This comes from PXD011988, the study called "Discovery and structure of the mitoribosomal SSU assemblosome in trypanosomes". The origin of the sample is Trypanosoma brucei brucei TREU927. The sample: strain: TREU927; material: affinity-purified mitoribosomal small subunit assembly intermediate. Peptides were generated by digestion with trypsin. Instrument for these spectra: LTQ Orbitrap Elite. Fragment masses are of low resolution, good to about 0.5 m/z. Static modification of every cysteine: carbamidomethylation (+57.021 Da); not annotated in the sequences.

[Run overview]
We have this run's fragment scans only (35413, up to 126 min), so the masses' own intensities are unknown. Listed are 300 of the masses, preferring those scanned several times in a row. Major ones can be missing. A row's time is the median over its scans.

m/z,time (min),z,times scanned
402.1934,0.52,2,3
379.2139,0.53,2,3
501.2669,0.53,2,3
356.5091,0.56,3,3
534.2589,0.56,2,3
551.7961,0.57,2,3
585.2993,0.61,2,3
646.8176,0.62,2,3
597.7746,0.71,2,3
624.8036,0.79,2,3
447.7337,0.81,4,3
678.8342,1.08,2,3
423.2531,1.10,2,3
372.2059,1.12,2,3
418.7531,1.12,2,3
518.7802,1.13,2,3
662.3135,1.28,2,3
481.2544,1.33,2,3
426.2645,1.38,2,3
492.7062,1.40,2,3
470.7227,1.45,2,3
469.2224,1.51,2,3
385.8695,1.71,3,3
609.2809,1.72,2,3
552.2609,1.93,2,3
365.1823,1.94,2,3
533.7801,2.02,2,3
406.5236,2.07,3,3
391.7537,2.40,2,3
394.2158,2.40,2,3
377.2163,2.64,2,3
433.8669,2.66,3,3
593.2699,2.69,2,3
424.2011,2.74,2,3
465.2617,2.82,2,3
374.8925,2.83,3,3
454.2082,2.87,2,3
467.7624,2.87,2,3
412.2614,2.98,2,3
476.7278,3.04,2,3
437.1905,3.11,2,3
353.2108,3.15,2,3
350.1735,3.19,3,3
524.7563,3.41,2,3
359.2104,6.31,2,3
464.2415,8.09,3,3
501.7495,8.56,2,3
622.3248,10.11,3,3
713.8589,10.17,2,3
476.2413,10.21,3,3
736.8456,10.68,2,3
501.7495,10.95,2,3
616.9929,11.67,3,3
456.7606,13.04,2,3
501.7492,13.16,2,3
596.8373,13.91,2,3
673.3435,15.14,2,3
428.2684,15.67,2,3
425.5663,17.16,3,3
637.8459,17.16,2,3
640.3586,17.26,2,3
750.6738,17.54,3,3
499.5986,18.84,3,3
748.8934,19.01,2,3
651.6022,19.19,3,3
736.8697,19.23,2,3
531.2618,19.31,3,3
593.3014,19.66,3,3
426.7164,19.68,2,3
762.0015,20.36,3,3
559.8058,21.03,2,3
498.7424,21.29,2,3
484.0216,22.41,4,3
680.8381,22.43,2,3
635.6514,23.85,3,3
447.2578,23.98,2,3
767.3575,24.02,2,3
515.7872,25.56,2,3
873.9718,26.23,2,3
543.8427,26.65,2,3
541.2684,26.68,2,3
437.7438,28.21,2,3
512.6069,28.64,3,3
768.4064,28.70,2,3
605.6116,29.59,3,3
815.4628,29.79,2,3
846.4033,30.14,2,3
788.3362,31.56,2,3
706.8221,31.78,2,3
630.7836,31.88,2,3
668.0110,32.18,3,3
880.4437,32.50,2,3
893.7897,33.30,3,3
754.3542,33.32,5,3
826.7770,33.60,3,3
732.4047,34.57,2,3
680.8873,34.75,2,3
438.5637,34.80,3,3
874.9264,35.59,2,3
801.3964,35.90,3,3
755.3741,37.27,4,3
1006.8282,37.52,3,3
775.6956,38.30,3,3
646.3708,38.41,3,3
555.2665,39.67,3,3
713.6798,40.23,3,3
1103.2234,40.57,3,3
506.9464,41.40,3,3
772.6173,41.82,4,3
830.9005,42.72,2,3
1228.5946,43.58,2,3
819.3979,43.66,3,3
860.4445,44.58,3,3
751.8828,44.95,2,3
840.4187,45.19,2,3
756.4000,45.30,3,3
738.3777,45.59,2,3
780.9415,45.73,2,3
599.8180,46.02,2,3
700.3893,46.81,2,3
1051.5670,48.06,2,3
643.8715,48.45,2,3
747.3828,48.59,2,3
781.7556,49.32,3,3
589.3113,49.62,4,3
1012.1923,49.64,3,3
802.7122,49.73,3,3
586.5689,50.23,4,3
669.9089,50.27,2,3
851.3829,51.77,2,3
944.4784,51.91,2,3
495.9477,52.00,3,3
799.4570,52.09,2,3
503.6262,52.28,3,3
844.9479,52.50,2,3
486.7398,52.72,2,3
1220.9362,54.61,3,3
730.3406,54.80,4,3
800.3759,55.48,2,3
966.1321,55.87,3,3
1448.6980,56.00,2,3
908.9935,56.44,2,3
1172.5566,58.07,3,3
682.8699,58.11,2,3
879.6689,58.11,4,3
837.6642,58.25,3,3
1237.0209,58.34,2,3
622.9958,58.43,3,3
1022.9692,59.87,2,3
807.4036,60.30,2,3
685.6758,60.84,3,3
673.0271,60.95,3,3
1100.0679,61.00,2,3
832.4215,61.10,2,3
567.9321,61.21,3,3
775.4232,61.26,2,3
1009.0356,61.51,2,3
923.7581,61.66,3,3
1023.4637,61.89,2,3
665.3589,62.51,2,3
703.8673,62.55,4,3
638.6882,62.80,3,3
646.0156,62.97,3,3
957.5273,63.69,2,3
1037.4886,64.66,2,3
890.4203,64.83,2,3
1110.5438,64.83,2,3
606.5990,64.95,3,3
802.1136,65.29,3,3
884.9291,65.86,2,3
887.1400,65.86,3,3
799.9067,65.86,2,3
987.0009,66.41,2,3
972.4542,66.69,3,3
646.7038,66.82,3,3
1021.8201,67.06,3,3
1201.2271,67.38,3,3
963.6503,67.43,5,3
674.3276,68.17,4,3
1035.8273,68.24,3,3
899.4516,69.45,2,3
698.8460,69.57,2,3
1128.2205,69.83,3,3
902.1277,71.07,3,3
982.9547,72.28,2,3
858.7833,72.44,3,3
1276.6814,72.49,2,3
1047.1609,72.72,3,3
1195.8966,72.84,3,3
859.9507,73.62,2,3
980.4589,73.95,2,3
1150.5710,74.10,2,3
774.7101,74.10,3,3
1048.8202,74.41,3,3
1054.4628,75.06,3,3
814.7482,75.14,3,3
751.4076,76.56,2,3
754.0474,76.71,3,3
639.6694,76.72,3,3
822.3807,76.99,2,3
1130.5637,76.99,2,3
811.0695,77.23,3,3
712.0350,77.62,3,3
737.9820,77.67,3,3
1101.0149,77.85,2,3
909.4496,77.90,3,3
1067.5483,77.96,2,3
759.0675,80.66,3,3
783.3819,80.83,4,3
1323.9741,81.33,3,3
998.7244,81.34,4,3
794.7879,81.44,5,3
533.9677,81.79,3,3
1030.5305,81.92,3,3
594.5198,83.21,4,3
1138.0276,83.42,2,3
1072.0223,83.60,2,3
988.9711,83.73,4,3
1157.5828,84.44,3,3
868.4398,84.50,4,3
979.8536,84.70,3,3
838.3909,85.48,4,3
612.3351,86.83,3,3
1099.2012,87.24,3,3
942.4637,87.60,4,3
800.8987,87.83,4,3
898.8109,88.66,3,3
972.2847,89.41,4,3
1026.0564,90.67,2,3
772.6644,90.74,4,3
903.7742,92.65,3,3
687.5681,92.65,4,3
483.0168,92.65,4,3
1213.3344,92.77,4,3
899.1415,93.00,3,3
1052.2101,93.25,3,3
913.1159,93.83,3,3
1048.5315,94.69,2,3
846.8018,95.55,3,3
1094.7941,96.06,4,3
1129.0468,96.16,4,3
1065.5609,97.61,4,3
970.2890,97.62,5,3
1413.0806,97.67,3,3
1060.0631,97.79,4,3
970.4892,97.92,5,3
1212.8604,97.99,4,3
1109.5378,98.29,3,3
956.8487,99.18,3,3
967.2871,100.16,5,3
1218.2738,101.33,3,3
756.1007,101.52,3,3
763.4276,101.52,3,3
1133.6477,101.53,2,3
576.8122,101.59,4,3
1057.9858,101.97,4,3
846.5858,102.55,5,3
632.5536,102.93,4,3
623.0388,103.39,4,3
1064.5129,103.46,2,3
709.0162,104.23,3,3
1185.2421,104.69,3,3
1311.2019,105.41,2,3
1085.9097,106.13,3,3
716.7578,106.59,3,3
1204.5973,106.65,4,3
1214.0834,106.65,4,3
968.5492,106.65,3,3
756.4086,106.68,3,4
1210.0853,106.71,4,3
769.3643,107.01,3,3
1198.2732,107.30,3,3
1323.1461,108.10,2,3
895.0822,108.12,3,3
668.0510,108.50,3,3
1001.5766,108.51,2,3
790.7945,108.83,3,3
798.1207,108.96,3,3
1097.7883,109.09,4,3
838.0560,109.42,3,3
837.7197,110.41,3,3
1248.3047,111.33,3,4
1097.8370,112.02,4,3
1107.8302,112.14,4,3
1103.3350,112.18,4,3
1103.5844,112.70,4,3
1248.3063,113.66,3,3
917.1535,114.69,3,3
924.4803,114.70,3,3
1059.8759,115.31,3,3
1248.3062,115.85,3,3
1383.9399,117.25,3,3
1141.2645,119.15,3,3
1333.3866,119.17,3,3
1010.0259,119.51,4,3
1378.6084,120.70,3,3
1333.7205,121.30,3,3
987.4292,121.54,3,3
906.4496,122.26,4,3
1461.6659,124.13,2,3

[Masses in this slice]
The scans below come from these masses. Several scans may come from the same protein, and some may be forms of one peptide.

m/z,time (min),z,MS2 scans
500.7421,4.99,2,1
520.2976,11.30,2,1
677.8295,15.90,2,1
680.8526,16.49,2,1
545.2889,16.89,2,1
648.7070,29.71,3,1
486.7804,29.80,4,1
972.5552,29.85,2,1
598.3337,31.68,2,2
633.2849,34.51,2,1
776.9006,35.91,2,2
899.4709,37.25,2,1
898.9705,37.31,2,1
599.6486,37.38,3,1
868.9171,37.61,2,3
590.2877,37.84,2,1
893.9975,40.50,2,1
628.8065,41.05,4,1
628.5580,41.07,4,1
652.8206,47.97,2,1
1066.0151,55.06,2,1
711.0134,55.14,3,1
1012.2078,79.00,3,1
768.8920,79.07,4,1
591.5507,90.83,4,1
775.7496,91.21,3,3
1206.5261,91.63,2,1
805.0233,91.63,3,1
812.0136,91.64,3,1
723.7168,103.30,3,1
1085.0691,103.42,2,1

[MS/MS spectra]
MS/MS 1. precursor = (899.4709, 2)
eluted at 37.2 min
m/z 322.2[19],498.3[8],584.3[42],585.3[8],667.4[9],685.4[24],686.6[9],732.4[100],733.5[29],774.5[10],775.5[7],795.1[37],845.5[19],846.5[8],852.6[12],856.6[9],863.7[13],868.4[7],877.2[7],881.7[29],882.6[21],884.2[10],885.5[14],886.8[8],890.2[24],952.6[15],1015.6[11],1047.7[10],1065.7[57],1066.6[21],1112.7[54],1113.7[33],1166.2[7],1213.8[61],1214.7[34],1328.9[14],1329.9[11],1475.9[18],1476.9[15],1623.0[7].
Possible identities:
* AHLFDTPGLLPHWHR picked at isotope +1 (prob. 99%)
Identified fragments: 322.2 -> b3, 498.3 -> y3, 584.3 -> b5, 585.3 -> b5 isotope, 667.4 -> b6-H2O, 685.4 -> b6, 686.6 -> b6 isotope, 732.4 -> y5, 733.5 -> y5 isotope, 795.1 -> y13++, 845.5 -> y6, 846.5 -> y6 isotope, 863.7 -> y14++, 890.2 -> precursor-H2O++, 952.6 -> b9, 1015.6 -> y8, 1047.7 -> b10-H2O, 1065.7 -> b10, 1066.6 -> b10 isotope, 1112.7 -> y9, 1113.7 -> y9 isotope, 1213.8 -> y10, 1214.7 -> y10 isotope, 1328.9 -> y11, 1329.9 -> y11 isotope, 1475.9 -> y12, 1476.9 -> y12 isotope, 1623.0 -> b14

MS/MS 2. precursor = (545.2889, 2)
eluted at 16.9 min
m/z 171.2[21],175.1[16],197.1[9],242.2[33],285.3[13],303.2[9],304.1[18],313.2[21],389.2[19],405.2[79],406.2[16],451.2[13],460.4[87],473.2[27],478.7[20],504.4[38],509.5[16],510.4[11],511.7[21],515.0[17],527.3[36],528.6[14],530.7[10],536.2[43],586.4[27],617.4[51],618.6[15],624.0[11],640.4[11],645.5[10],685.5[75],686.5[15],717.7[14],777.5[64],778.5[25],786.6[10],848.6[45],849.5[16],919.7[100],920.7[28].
Possible identities:
* AVAACLVTER (prob. 99%)
Identified fragments: 171.2 -> b2, 175.1 -> y1, 242.2 -> b3, 285.3 -> a4, 304.1 -> y2, 313.2 -> b4, 389.2 -> y6++, 405.2 -> y3, 406.2 -> y3 isotope, 460.4 -> y8++, 473.2 -> b5, 504.4 -> y4, 536.2 -> precursor-H2O++, 586.4 -> b6, 617.4 -> y5, 618.6 -> y5 isotope, 685.5 -> b7, 686.5 -> b7 isotope, 777.5 -> y6, 778.5 -> y6 isotope, 786.6 -> b8, 848.6 -> y7, 849.5 -> y7 isotope, 919.7 -> y8, 920.7 -> y8 isotope

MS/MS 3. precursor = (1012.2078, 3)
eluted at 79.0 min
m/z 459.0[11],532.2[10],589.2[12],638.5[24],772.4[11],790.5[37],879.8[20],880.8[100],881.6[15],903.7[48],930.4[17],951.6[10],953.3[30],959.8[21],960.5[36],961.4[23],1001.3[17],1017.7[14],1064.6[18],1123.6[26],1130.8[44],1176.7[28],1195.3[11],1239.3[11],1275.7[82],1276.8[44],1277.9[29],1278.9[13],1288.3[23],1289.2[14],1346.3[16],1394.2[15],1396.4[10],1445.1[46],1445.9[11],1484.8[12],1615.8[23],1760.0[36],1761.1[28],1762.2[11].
Possible identities:
* FRNPQCFILVPGNTLFLGGLCAVDVVK (prob. 90%)
Identified fragments: 532.2 -> b8++, 589.2 -> b9++, 638.5 -> b10++, 772.4 -> b13++ or y7-H2O, 790.5 -> y7, 879.8 -> b15++, 880.8 -> y17++, 903.7 -> y8, 930.4 -> y18++, 953.3 -> b16++, 960.5 -> y9, 961.4 -> y9 isotope, 1017.7 -> y10, 1123.6 -> b20++, 1130.8 -> y11, 1176.7 -> b9, 1275.7 -> b10, 1276.8 -> b10 isotope, 1288.3 -> b23++, 1445.1 -> b26++, 1760.0 -> y17, 1761.1 -> y17 isotope

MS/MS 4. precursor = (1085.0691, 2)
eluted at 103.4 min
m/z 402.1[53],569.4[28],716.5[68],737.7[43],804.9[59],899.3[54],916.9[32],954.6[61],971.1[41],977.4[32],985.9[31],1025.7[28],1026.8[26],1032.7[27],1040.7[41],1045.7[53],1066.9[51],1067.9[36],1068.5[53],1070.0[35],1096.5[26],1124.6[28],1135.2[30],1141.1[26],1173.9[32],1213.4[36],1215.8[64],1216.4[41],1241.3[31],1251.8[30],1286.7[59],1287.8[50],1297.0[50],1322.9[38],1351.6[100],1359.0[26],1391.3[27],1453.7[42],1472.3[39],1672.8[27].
Possible identities:
* GWNVEALIAAVEEASNLNLR (prob. 90%)
Identified fragments: 402.1 -> y3, 569.4 -> b5-NH3, 716.5 -> y6, 954.6 -> b9, 1025.7 -> b10, 1045.7 -> y9, 1124.6 -> b11, 1215.8 -> y11, 1286.7 -> y12, 1287.8 -> y12 isotope, 1453.7 -> b14

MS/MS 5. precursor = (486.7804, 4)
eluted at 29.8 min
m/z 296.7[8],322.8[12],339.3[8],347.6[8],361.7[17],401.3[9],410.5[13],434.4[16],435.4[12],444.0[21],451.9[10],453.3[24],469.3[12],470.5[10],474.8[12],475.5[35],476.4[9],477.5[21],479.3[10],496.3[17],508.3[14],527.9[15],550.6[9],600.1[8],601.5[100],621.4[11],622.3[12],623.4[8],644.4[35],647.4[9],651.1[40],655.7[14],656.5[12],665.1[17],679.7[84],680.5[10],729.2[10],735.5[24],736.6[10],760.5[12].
Possible identities:
* RPTKPIPTYFVGVANVGK (prob. 90%)
Identified fragments: 322.8 -> y7++, 601.5 -> b10++, 644.4 -> y7, 651.1 -> b11++, 679.7 -> b12++, 729.2 -> b13++

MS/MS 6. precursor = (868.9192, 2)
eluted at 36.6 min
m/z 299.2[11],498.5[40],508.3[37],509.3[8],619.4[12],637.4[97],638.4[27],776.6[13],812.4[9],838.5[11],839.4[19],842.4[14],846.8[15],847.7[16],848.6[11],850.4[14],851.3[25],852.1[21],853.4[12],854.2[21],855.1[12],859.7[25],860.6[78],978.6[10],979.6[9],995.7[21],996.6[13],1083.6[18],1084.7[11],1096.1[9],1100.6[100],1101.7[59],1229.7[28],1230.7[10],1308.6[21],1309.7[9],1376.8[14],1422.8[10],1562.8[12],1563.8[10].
Possible identities:
* NAIINTDRSDEFWR (prob. 99%)
Identified fragments: 299.2 -> b3, 498.5 -> y7++, 508.3 -> y3, 619.4 -> y4-H2O, 637.4 -> y4, 638.4 -> y4 isotope, 776.6 -> y12++, 839.4 -> y6, 978.6 -> y7-NH3, 995.7 -> y7, 996.6 -> y7 isotope, 1083.6 -> b10-NH3, 1084.7 -> b10-NH3 isotope, 1100.6 -> b10, 1101.7 -> b10 isotope, 1229.7 -> b11, 1230.7 -> b11 isotope, 1308.6 -> y10-NH3, 1309.7 -> y10-NH3 isotope, 1376.8 -> b12, 1562.8 -> b13, 1563.8 -> b13 isotope

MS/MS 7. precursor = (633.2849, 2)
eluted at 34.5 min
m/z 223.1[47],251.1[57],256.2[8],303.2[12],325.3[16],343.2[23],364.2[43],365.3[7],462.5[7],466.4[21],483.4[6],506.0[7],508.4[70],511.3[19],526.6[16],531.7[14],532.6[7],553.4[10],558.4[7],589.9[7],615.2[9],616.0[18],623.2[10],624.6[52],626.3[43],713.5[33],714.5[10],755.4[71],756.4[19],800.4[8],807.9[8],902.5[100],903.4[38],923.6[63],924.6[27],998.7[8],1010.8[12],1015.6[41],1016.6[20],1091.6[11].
Possible identities:
* SYLFECYQR (prob. 99%)
Identified fragments: 223.1 -> a2, 251.1 -> b2, 303.2 -> y2, 364.2 -> b3, 365.3 -> b3 isotope, 466.4 -> y3, 483.4 -> a4, 508.4 -> y7++, 511.3 -> b4, 589.9 -> y8++, 624.6 -> precursor-H2O++, 626.3 -> y4, 755.4 -> y5, 756.4 -> y5 isotope, 800.4 -> b6, 902.5 -> y6, 903.4 -> y6 isotope, 1015.6 -> y7, 1016.6 -> y7 isotope, 1091.6 -> b8

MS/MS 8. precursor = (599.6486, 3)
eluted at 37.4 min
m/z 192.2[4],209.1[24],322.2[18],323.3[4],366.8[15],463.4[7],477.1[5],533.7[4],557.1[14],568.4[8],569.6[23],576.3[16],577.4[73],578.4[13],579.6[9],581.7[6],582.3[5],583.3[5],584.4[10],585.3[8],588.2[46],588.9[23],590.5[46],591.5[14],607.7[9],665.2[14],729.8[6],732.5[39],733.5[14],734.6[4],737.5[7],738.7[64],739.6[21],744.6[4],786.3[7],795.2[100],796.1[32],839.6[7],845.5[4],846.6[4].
Possible identities:
* AHLFDTPGLLPHWHR (prob. 99%)
Identified fragments: 209.1 -> b2, 322.2 -> b3, 366.8 -> y5++, 477.1 -> b9++, 533.7 -> b10++, 557.1 -> y9++, 576.3 -> y14+++, 584.4 -> b5, 607.7 -> y10++, 665.2 -> y11++, 732.5 -> y5, 733.5 -> y5 isotope, 738.7 -> y12++, 795.2 -> y13++, 839.6 -> b8, 845.5 -> y6

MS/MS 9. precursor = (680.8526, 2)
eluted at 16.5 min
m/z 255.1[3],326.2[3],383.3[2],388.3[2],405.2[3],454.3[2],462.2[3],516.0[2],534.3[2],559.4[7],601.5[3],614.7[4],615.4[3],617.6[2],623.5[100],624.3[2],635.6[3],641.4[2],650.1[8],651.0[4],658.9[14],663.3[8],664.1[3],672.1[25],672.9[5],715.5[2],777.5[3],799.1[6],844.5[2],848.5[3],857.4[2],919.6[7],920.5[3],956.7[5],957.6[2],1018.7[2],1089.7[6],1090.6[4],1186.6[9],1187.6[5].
Relative to scan 2, the neutral mass is about 271.13 Da heavier. Recurring here: scan 2's y3, y5, y6, y7 and y8. Shifted by that mass: scan 2's b6 to 857.4 (b8 here), b7 to 956.7 (b9 here).
Possible identities:
* DRAVAACLVTER (prob. 99%)
Identified fragments: 255.1 -> b2-NH3, 326.2 -> b3-NH3, 388.3 -> y3-NH3, 405.2 -> y3, 617.6 -> y5, 623.5 -> y11++, 672.1 -> precursor-H2O++, 777.5 -> y6, 848.5 -> y7, 857.4 -> b8, 919.6 -> y8, 920.5 -> y8 isotope, 956.7 -> b9, 957.6 -> b9 isotope, 1018.7 -> y9, 1089.7 -> y10, 1090.6 -> y10 isotope, 1186.6 -> b11, 1187.6 -> b11 isotope

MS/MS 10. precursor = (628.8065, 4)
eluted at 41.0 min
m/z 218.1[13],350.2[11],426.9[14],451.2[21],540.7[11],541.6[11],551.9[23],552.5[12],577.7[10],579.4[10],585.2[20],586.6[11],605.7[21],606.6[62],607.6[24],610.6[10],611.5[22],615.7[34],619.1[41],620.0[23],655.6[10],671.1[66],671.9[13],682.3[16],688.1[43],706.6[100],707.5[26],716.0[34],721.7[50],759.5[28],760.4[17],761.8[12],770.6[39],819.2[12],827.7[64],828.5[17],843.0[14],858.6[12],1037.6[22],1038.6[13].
Possible identities:
* WYTPPNVNQAEMIDIPSRHDK picked at isotope +1 (prob. 80%)
* WYTPPNVN(+0.98)QAEMIDIPSRHDK (prob. 10%)
Identified fragments for the first candidate: 350.2 -> b2, 426.9 -> y7++, 451.2 -> b3, 540.7 -> y9++, 585.2 -> y15+++, 586.6 -> b10++, 606.6 -> y10++, 655.6 -> y17+++, 671.1 -> y11++, 688.1 -> y18+++, 706.6 -> y12++, 721.7 -> y19+++, 759.5 -> b6, 760.4 -> b6 isotope, 770.6 -> y13++, 827.7 -> y14++, 858.6 -> b7

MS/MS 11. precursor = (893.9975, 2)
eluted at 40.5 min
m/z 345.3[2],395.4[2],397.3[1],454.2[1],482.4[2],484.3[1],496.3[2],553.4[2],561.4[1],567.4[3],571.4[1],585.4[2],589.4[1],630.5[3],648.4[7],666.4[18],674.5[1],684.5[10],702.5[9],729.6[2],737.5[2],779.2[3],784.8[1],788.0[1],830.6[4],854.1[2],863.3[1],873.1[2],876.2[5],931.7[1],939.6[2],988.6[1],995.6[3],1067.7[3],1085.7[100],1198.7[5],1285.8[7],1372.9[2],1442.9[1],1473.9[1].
Possible identities:
* LVTTSSLPGTTVDAVAVR (prob. 99%)
Identified fragments: 345.3 -> y3, 397.3 -> b4-H2O, 571.4 -> b6-H2O, 589.4 -> b6, 630.5 -> y6, 684.5 -> b7-H2O, 702.5 -> b7, 729.6 -> y7, 779.2 -> y16-H2O++, 830.6 -> y8, 939.6 -> b10-H2O, 1067.7 -> y11-H2O, 1085.7 -> y11, 1198.7 -> y12, 1285.8 -> y13, 1442.9 -> b15

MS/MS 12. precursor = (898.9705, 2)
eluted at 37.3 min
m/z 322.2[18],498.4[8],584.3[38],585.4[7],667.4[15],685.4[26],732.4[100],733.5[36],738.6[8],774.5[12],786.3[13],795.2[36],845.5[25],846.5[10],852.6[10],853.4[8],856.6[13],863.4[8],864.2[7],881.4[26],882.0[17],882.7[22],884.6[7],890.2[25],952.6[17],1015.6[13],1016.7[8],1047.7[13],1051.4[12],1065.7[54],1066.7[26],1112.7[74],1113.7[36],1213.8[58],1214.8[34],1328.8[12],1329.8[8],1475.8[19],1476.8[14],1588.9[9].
The same neutral mass as scan 8, at another charge and at about the same time. The peaks in common include scan 8's b3, b5, y5, y6, y12++ and y13++.
Possible identities:
* AHLFDTPGLLPHWHR (prob. 99%)
Identified fragments: 322.2 -> b3, 498.4 -> y3, 584.3 -> b5, 585.4 -> b5 isotope, 667.4 -> b6-H2O, 685.4 -> b6, 732.4 -> y5, 733.5 -> y5 isotope, 738.6 -> y12++, 795.2 -> y13++, 845.5 -> y6, 846.5 -> y6 isotope, 863.4 -> y14++, 890.2 -> precursor-H2O++, 952.6 -> b9, 1015.6 -> y8, 1016.7 -> y8 isotope, 1047.7 -> b10-H2O, 1065.7 -> b10, 1066.7 -> b10 isotope, 1112.7 -> y9, 1113.7 -> y9 isotope, 1213.8 -> y10, 1214.8 -> y10 isotope, 1328.8 -> y11, 1329.8 -> y11 isotope, 1475.8 -> y12, 1476.8 -> y12 isotope, 1588.9 -> y13

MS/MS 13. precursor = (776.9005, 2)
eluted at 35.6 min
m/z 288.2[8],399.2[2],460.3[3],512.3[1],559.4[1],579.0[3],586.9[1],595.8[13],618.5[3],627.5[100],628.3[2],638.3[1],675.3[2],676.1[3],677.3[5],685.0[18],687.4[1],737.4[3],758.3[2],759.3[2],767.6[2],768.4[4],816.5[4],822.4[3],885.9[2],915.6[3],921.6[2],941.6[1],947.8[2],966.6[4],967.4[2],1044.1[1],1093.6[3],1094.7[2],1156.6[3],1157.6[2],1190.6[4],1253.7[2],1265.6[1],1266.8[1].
Possible identities:
* ALDPPGSVEQVGDLR (prob. 99%)
Identified fragments: 288.2 -> y2, 460.3 -> y4, 559.4 -> y5, 579.0 -> y11++, 618.5 -> y12-H2O++, 627.5 -> y12++, 638.3 -> b7, 676.1 -> y13-H2O++, 685.0 -> y13++, 687.4 -> y6, 737.4 -> b8, 816.5 -> y7, 915.6 -> y8, 966.6 -> a10, 1093.6 -> b11, 1094.7 -> b11 isotope, 1156.6 -> y11, 1157.6 -> y11 isotope, 1253.7 -> y12

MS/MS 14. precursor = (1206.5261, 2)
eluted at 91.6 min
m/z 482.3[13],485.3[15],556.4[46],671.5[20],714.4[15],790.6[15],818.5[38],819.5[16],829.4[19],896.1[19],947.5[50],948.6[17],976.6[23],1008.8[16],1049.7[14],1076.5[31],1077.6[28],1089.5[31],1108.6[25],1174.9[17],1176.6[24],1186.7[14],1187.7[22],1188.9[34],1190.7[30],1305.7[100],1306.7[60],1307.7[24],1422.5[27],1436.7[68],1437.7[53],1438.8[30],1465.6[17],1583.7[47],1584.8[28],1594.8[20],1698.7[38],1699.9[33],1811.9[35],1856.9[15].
Possible identities:
* VGEEWLDFMTQEEFDAFYR (prob. 99%)
Identified fragments: 485.3 -> y3, 556.4 -> y4, 671.5 -> y5, 714.4 -> b6, 818.5 -> y6, 819.5 -> y6 isotope, 829.4 -> b7, 947.5 -> y7, 948.6 -> y7 isotope, 976.6 -> b8, 1076.5 -> y8, 1089.5 -> b9-H2O, 1187.7 -> y9-NH3, 1190.7 -> b10-H2O, 1305.7 -> y10, 1306.7 -> y10 isotope, 1436.7 -> y11, 1437.7 -> y11 isotope, 1583.7 -> y12, 1584.8 -> y12 isotope, 1594.8 -> b13, 1698.7 -> y13, 1699.9 -> y13 isotope, 1811.9 -> y14, 1856.9 -> b15

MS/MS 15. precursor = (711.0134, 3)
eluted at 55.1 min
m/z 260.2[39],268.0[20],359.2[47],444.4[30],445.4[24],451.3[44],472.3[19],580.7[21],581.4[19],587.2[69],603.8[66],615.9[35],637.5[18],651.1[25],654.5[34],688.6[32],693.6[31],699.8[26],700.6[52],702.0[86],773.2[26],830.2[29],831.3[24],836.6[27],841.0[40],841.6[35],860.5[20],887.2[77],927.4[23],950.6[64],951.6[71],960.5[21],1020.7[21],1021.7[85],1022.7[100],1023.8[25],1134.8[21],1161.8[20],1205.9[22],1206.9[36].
Possible identities:
* WYTPPNVNQAEMIDIPSR (prob. 99%)
Identified fragments: 359.2 -> y3, 451.3 -> b3, 472.3 -> y4, 580.7 -> y10++, 587.2 -> y5, 637.5 -> y11++, 651.1 -> b11++, 700.6 -> y6, 773.2 -> b13++, 841.0 -> y15++, 887.2 -> b15++, 960.5 -> y8

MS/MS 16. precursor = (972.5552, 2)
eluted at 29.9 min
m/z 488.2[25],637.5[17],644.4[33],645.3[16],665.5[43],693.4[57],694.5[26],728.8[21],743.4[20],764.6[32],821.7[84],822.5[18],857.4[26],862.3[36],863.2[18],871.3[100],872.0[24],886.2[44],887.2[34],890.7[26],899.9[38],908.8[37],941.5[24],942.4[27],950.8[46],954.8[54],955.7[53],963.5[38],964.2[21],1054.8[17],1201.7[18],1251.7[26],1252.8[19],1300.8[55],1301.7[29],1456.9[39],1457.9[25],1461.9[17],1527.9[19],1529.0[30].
Possible identities:
* RPTKPIPTYFVGVANVGK (prob. 99%)
Identified fragments: 488.2 -> y5, 644.4 -> y7, 645.3 -> y7 isotope, 665.5 -> a6, 693.4 -> b6, 694.5 -> b6 isotope, 743.4 -> y8, 764.6 -> b14++, 821.7 -> b15++, 871.3 -> b16++, 890.7 -> y9 or b17-H2O++, 963.5 -> precursor-H2O++, 1054.8 -> b9, 1201.7 -> b10, 1251.7 -> y12, 1252.8 -> y12 isotope, 1300.8 -> b11, 1301.7 -> b11 isotope, 1456.9 -> b13, 1457.9 -> b13 isotope, 1461.9 -> y14, 1527.9 -> b14

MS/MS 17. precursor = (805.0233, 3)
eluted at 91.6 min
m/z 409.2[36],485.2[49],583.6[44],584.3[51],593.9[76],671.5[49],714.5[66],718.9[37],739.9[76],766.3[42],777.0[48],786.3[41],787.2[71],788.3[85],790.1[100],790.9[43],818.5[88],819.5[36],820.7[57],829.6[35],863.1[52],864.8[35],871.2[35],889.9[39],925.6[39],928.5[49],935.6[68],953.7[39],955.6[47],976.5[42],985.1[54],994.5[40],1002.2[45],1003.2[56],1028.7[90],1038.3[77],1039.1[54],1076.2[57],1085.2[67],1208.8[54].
Possible identities:
* VGEEWLDFMTQEEFDAFYR picked at isotope +1 (prob. 85%)
* another sequence or form (prob. 15%)
Identified fragments: 485.2 -> y3, 671.5 -> y5, 714.5 -> b6, 718.9 -> y11++, 818.5 -> y6, 819.5 -> y6 isotope, 829.6 -> b7, 976.5 -> b8, 1038.3 -> b17++, 1208.8 -> b10

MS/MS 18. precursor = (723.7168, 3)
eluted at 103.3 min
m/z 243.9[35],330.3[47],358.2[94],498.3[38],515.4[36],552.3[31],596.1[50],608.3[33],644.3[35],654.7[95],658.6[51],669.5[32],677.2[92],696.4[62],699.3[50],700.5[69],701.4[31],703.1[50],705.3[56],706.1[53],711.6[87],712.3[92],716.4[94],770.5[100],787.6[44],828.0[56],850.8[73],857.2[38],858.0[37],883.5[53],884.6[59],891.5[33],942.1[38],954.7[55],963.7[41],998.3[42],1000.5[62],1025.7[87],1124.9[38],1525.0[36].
Same neutral mass as scan 4, in a different charge state and at about the same time. Shared peaks include scan 4's b9, b10 and y6.
Possible identities:
* GWNVEALIAAVEEASNLNLR (prob. 99%)
Identified fragments: 330.3 -> a3, 358.2 -> b3, 515.4 -> y4, 608.3 -> y11++, 700.5 -> y13++, 716.4 -> y6, 770.5 -> b7, 787.6 -> y7, 828.0 -> b16++, 857.2 -> y16++, 883.5 -> b8, 884.6 -> b17++, 954.7 -> b9, 963.7 -> y18++, 998.3 -> b19++, 1025.7 -> b10

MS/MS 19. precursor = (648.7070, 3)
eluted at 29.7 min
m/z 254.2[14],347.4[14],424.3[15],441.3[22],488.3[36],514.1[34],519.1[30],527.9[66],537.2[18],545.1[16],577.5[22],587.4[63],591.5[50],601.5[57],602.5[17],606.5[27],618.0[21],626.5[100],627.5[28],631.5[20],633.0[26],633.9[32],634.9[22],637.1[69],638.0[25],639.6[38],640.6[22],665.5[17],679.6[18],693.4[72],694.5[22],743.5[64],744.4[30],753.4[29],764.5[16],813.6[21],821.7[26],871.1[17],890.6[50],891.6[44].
Same neutral mass as scan 16, at another charge and at about the same time. The peaks in common include that scan's b6, b14++, b15++, b16++, y5 and y8.
Possible identities:
* RPTKPIPTYFVGVANVGK (prob. 99%)
Identified fragments: 254.2 -> b2, 347.4 -> b6++, 488.3 -> y5, 587.4 -> y6, 601.5 -> b10++, 626.5 -> y12++, 665.5 -> a6, 679.6 -> b12++, 693.4 -> b6, 694.5 -> b6 isotope, 743.5 -> y8, 744.4 -> y8 isotope, 764.5 -> b14++, 821.7 -> b15++, 871.1 -> b16++, 890.6 -> y9

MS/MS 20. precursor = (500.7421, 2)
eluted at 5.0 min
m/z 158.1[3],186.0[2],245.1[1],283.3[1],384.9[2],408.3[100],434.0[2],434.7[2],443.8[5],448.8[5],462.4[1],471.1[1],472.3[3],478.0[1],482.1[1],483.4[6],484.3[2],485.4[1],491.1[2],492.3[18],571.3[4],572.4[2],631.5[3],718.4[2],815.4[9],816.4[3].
Possible identities:
* NAPFVCHR (prob. 99%)
Identified fragments: 408.3 -> y6++, 443.8 -> y7++, 472.3 -> y3, 571.3 -> y4, 572.4 -> y4 isotope, 815.4 -> y6, 816.4 -> y6 isotope

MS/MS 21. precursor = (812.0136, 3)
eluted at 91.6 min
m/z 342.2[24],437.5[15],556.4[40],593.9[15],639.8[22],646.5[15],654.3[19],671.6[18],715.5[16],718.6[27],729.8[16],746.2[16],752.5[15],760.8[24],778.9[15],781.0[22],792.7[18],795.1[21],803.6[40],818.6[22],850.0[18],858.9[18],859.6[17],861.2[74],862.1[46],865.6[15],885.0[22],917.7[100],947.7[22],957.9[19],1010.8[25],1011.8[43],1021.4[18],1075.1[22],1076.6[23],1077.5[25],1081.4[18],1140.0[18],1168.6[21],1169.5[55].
Relative to scan 14, the neutral mass is about 21.98 Da heavier. Shared peaks include that scan's y4, y5, y6 and y7.
Possible identities:
* VGEEWLDFMTQEEFDAFYR plus a sodium ion in place of a proton (+21.982 Da), site not determined (prob. 90%)
Identified fragments: 556.4 -> y4, 671.6 -> y5, 729.8 -> y11++, 803.6 -> y12++, 818.6 -> y6, 861.2 -> y13++, 917.7 -> y14++, 947.7 -> y7, 1010.8 -> y15++, 1075.1 -> y16++, 1140.0 -> y17++

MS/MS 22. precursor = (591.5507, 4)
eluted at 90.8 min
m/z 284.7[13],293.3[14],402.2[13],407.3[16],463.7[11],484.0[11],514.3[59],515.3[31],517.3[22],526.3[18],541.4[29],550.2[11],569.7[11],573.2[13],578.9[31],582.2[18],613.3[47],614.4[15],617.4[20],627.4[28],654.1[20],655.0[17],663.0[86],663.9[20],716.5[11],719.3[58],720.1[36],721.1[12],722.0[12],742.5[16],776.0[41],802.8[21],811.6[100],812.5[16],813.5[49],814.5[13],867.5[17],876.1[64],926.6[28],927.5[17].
Possible identities:
* RGWNVEALIAAVEEASNLNLR with a calcium ion in place of two protons (+37.947 Da) (unlocalised) (prob. 90%)
Identified fragments: 402.2 -> y3, 407.3 -> b7++, 463.7 -> b8++, 514.3 -> b4, 613.3 -> b5, 614.4 -> b5 isotope, 627.4 -> y11++, 663.0 -> y12++, 716.5 -> y6, 719.3 -> y13++, 742.5 -> b6, 776.0 -> y14++, 811.6 -> y15++, 813.5 -> b7, 814.5 -> b7 isotope, 876.1 -> y16++, 926.6 -> b8, 927.5 -> b8 isotope

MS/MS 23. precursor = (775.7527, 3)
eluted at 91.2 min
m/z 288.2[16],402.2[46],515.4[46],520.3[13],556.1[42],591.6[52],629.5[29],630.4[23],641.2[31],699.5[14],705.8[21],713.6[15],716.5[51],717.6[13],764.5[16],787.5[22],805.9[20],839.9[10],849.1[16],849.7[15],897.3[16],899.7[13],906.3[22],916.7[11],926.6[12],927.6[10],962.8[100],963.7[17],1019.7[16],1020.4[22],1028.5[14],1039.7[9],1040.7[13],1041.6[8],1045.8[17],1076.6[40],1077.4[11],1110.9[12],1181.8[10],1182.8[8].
Relative to scan 22, the neutral mass is about 37.94 Da lighter. Recurring here: scan 22's b8, y3 and y6.
Possible identities:
* RGWNVEALIAAVEEASNLNLR (prob. 90%)
Identified fragments: 288.2 -> y2, 402.2 -> y3, 515.4 -> y4, 520.3 -> b9++, 556.1 -> b10++, 591.6 -> b11++, 629.5 -> y5, 641.2 -> b12++, 699.5 -> y6-NH3, 705.8 -> b13++, 716.5 -> y6, 717.6 -> y6 isotope, 787.5 -> y7, 849.1 -> b16++, 906.3 -> b17++ or y17++, 916.7 -> y8, 926.6 -> b8, 962.8 -> b18++, 1019.7 -> b19++, 1028.5 -> y9-NH3, 1039.7 -> b9, 1181.8 -> b11, 1182.8 -> b11 isotope

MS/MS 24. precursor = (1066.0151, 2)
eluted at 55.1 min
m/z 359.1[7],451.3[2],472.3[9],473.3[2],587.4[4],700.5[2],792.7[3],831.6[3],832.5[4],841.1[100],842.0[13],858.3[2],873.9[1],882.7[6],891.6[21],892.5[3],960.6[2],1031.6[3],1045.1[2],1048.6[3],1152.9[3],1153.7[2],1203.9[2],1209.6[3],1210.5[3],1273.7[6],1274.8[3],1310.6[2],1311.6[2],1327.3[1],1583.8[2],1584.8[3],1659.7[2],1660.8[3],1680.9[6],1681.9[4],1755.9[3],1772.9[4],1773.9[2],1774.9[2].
The same neutral mass as scan 15, in a different charge state and at about the same time. Shared peaks include that scan's b3, y3, y4, y5, y6, y8 and y15++.
Possible identities:
* WYTPPNVNQAEMIDIPSR (prob. 99%)
Identified fragments: 359.1 -> y3, 451.3 -> b3, 472.3 -> y4, 473.3 -> y4 isotope, 587.4 -> y5, 700.5 -> y6, 792.7 -> y14++, 831.6 -> y7, 841.1 -> y15++, 891.6 -> y16++, 960.6 -> y8, 1031.6 -> y9, 1273.7 -> y11, 1274.8 -> y11 isotope, 1583.8 -> y14, 1659.7 -> b14, 1660.8 -> b14 isotope, 1680.9 -> y15, 1681.9 -> y15 isotope, 1755.9 -> b15-NH3, 1772.9 -> b15, 1773.9 -> b15 isotope

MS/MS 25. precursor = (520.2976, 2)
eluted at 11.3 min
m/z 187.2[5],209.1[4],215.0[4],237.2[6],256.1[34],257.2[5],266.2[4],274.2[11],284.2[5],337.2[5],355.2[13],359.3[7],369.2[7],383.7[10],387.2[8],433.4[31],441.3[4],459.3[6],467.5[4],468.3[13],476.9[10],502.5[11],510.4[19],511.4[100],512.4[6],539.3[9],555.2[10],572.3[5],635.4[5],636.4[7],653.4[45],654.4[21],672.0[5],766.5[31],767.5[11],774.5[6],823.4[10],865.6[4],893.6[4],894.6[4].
Possible identities:
* SSVINAIAHK (prob. 99%)
Identified fragments: 256.1 -> b3-H2O, 266.2 -> y2-H2O, 274.2 -> b3, 284.2 -> y2, 337.2 -> y3-H2O, 355.2 -> y3, 359.3 -> a4, 369.2 -> b4-H2O, 383.7 -> y7++, 387.2 -> b4, 433.4 -> y8++, 468.3 -> y4, 476.9 -> y9++, 511.4 -> precursor-H2O++, 539.3 -> y5, 555.2 -> b6-NH3, 572.3 -> b6, 635.4 -> y6-H2O, 636.4 -> y6-NH3, 653.4 -> y6, 654.4 -> y6 isotope, 766.5 -> y7, 767.5 -> y7 isotope, 865.6 -> y8, 893.6 -> b9

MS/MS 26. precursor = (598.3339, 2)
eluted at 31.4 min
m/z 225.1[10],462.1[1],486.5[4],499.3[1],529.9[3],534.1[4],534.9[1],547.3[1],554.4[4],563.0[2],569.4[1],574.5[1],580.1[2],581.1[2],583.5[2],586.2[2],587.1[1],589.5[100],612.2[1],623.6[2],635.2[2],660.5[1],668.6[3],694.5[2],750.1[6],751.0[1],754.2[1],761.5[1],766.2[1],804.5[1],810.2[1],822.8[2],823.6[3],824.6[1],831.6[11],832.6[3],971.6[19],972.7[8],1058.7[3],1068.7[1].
Possible identities:
* HSPLTLLQMR (prob. 75%)
* another sequence or form (prob. 25%)
Identified fragments: 225.1 -> b2, 486.5 -> y8++, 529.9 -> y9++, 589.5 -> precursor-H2O++, 971.6 -> y8, 972.7 -> y8 isotope, 1058.7 -> y9

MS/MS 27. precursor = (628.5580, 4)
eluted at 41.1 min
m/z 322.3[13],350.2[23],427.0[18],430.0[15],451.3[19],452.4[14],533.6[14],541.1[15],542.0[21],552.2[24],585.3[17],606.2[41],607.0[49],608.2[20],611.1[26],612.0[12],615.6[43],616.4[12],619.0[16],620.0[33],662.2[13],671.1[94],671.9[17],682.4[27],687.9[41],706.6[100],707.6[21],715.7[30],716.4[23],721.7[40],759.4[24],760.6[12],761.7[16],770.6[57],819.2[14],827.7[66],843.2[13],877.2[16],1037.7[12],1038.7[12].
Against scan 15, the neutral mass is about 380.18 Da heavier. Shared peaks include scan 15's b3. Shifted by that mass, divided by the ion's charge: scan 15's y10++ to 770.6 (y13++ here), y11++ to 827.7 (y14++ here).
Possible identities:
* WYTPPNVNQAEMIDIPSRHDK (prob. 99%)
Identified fragments: 350.2 -> b2, 427.0 -> y7++, 451.3 -> b3, 541.1 -> y9++, 552.2 -> y14+++, 585.3 -> y15+++, 606.2 -> y10++, 671.1 -> y11++, 687.9 -> y18+++, 706.6 -> y12++, 716.4 -> b12++, 721.7 -> y19+++, 759.4 -> b6, 760.6 -> b6 isotope, 770.6 -> y13++, 827.7 -> y14++, 877.2 -> y15++

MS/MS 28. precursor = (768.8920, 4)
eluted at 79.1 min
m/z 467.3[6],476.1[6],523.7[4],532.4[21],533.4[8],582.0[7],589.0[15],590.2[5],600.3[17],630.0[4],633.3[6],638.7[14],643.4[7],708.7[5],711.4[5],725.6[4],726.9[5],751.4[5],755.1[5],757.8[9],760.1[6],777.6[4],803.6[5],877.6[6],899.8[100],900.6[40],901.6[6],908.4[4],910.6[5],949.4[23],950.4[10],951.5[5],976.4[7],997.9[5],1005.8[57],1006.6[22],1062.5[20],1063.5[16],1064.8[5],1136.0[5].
Possible identities:
* FRNPQCFILVPGNTLFLGGLCAVDVVK with a calcium ion in place of two protons (+37.947 Da); the site is not settled (prob. 40%)
* another sequence or form (prob. 60%)
Identified fragments: 532.4 -> b8++, 589.0 -> b9++, 638.7 -> b10++, 643.4 -> b5, 899.8 -> y17++, 949.4 -> y18++, 1005.8 -> y19++, 1062.5 -> y20++

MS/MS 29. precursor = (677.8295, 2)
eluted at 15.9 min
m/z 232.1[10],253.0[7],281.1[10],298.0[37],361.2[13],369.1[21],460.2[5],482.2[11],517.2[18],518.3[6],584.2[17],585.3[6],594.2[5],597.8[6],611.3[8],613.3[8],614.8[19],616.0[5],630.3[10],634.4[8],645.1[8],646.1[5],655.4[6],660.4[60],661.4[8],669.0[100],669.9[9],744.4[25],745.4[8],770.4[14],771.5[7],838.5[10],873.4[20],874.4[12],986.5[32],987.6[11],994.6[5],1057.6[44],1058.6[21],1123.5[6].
Possible identities:
* CHALENLGVEGR (prob. 99%)
Identified fragments: 232.1 -> y2, 281.1 -> b2-NH3, 298.0 -> b2, 361.2 -> y3, 369.1 -> b3, 460.2 -> y4, 482.2 -> b4, 517.2 -> y5, 518.3 -> y5 isotope, 594.2 -> b5-NH3, 597.8 -> y11++, 611.3 -> b5, 613.3 -> y6-NH3, 630.3 -> y6, 669.0 -> precursor-H2O++, 744.4 -> y7, 745.4 -> y7 isotope, 838.5 -> b7, 873.4 -> y8, 874.4 -> y8 isotope, 986.5 -> y9, 987.6 -> y9 isotope, 994.6 -> b9, 1057.6 -> y10, 1058.6 -> y10 isotope, 1123.5 -> b10

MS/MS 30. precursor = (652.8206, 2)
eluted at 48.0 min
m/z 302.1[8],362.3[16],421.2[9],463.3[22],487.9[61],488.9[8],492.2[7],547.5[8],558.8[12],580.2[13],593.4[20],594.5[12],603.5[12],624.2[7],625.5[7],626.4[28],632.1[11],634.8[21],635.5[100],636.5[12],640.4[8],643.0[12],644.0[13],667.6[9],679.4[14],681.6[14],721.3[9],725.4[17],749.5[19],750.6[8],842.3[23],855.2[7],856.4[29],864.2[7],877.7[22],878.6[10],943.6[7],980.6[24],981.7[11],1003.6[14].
Possible identities:
* GMLFMVYTSQK (prob. 99%)
Identified fragments: 302.1 -> b3, 362.3 -> y3, 421.2 -> a4, 463.3 -> y4, 558.8 -> y9++, 580.2 -> b5, 624.2 -> y10++, 626.4 -> y5, 644.0 -> precursor-H2O++, 679.4 -> b6, 725.4 -> y6, 842.3 -> b7, 856.4 -> y7, 943.6 -> b8, 1003.6 -> y8

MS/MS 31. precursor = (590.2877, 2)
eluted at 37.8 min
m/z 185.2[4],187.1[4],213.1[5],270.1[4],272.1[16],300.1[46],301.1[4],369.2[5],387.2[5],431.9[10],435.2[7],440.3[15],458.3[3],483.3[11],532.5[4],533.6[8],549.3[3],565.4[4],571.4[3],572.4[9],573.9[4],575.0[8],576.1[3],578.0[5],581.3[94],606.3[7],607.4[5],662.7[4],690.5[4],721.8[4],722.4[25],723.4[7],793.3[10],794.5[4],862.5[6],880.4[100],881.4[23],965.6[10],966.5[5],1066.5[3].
Possible identities:
* IWSAPDFTDK (prob. 90%)
Identified fragments: 272.1 -> a2, 300.1 -> b2, 369.2 -> b3-H2O, 387.2 -> b3, 431.9 -> y8-H2O++, 440.3 -> b4-H2O, 458.3 -> b4, 533.6 -> y9++, 581.3 -> precursor-H2O++, 722.4 -> y6, 723.4 -> y6 isotope, 793.3 -> y7, 794.5 -> y7 isotope, 862.5 -> y8-H2O, 880.4 -> y8, 881.4 -> y8 isotope, 1066.5 -> y9

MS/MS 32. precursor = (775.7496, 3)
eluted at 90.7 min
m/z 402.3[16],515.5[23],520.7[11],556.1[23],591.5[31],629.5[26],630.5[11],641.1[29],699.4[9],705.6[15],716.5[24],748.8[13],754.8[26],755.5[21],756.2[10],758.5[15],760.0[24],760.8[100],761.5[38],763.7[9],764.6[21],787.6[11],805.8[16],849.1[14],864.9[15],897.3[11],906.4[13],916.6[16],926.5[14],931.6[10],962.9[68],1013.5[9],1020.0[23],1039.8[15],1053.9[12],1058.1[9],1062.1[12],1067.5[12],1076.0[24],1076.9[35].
Same precursor as scan 23. Shared peaks include scan 23's b16++, b18++, y3, y4, y5, y6, y7 and y8.
Possible identities:
* RGWNVEALIAAVEEASNLNLR (prob. 99%)
Identified fragments: 402.3 -> y3, 515.5 -> y4, 520.7 -> b9++, 556.1 -> b10++, 591.5 -> b11++, 629.5 -> y5, 630.5 -> y5 isotope, 641.1 -> b12++, 705.6 -> b13++, 716.5 -> y6, 787.6 -> y7, 805.8 -> b15++, 849.1 -> b16++, 906.4 -> b17++ or y17++, 916.6 -> y8, 926.5 -> b8, 962.9 -> b18++, 1039.8 -> b9

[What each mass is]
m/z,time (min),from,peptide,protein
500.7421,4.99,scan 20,NAPFVCHR,Tb06.4M18.770
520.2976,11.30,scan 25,SSVINAIAHK,Tb06.4M18.770
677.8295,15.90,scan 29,CHALENLGVEGR,Tb06.4M18.770
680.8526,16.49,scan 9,DRAVAACLVTER,Tb06.4M18.770
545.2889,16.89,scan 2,AVAACLVTER,Tb06.4M18.770
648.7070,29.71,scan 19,RPTKPIPTYFVGVANVGK,Tb06.4M18.770
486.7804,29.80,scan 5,RPTKPIPTYFVGVANVGK,Tb06.4M18.770
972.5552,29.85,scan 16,RPTKPIPTYFVGVANVGK,Tb06.4M18.770
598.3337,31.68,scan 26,HSPLTLLQMR (uncertain),"Tb06.4M18.770, if the peptide is right"
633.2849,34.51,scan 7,SYLFECYQR,Tb06.4M18.770
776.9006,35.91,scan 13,ALDPPGSVEQVGDLR,Tb06.4M18.770
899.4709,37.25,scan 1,AHLFDTPGLLPHWHR picked at isotope +1,Tb06.4M18.770
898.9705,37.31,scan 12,AHLFDTPGLLPHWHR,Tb06.4M18.770
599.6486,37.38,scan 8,AHLFDTPGLLPHWHR,Tb06.4M18.770
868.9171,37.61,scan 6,NAIINTDRSDEFWR,Tb06.4M18.770
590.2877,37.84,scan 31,IWSAPDFTDK,Tb06.4M18.770
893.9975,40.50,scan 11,LVTTSSLPGTTVDAVAVR,Tb06.4M18.770
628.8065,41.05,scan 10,WYTPPNVNQAEMIDIPSRHDK picked at isotope +1 (uncertain),Tb06.4M18.770
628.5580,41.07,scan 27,WYTPPNVNQAEMIDIPSRHDK,Tb06.4M18.770
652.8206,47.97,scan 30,GMLFMVYTSQK,Tb06.4M18.770
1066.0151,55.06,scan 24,WYTPPNVNQAEMIDIPSR,Tb06.4M18.770
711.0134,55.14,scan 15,WYTPPNVNQAEMIDIPSR,Tb06.4M18.770
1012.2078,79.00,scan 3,FRNPQCFILVPGNTLFLGGLCAVDVVK,Tb06.4M18.770
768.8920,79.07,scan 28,"FRNPQCFILVPGNTLFLGGLCAVDVVK, carrying a calcium ion in place of two protons (+37.947 Da) at an undetermined site (only a guess)","Tb06.4M18.770, if the peptide is right"
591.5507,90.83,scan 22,"RGWNVEALIAAVEEASNLNLR, carrying a calcium ion in place of two protons (+37.947 Da) at an undetermined site",Tb06.4M18.770
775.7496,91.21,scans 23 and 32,RGWNVEALIAAVEEASNLNLR,Tb06.4M18.770
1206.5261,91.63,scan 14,VGEEWLDFMTQEEFDAFYR,Tb06.4M18.770
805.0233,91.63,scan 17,VGEEWLDFMTQEEFDAFYR picked at isotope +1,Tb06.4M18.770
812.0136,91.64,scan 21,VGEEWLDFMTQEEFDAFYR with a sodium ion in place of a proton (+21.982 Da) (unlocalised),Tb06.4M18.770
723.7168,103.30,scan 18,GWNVEALIAAVEEASNLNLR,Tb06.4M18.770
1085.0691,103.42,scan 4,GWNVEALIAAVEEASNLNLR,Tb06.4M18.770

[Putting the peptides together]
- Scans 1, 2, 3, 4, 5, 6, 7, 8, 9, 10, 11, 12, 13, 14, 15, 16, 17, 18, 19, 20, 21, 22, 23, 24, 25, 27, 29, 30, 31 and 32: 19 peptides of Uncharacterized protein (Tb06.4M18.770, Q584S1). These scans cover residues 365-383, 386-405, 408-417, 476-487, 517-565, 596-616, 621-638, 650-664, 681-707, 712-722, 725-738, 744-758 and 764-772 of its 924 residues. Scans 26 and 28 may belong here too.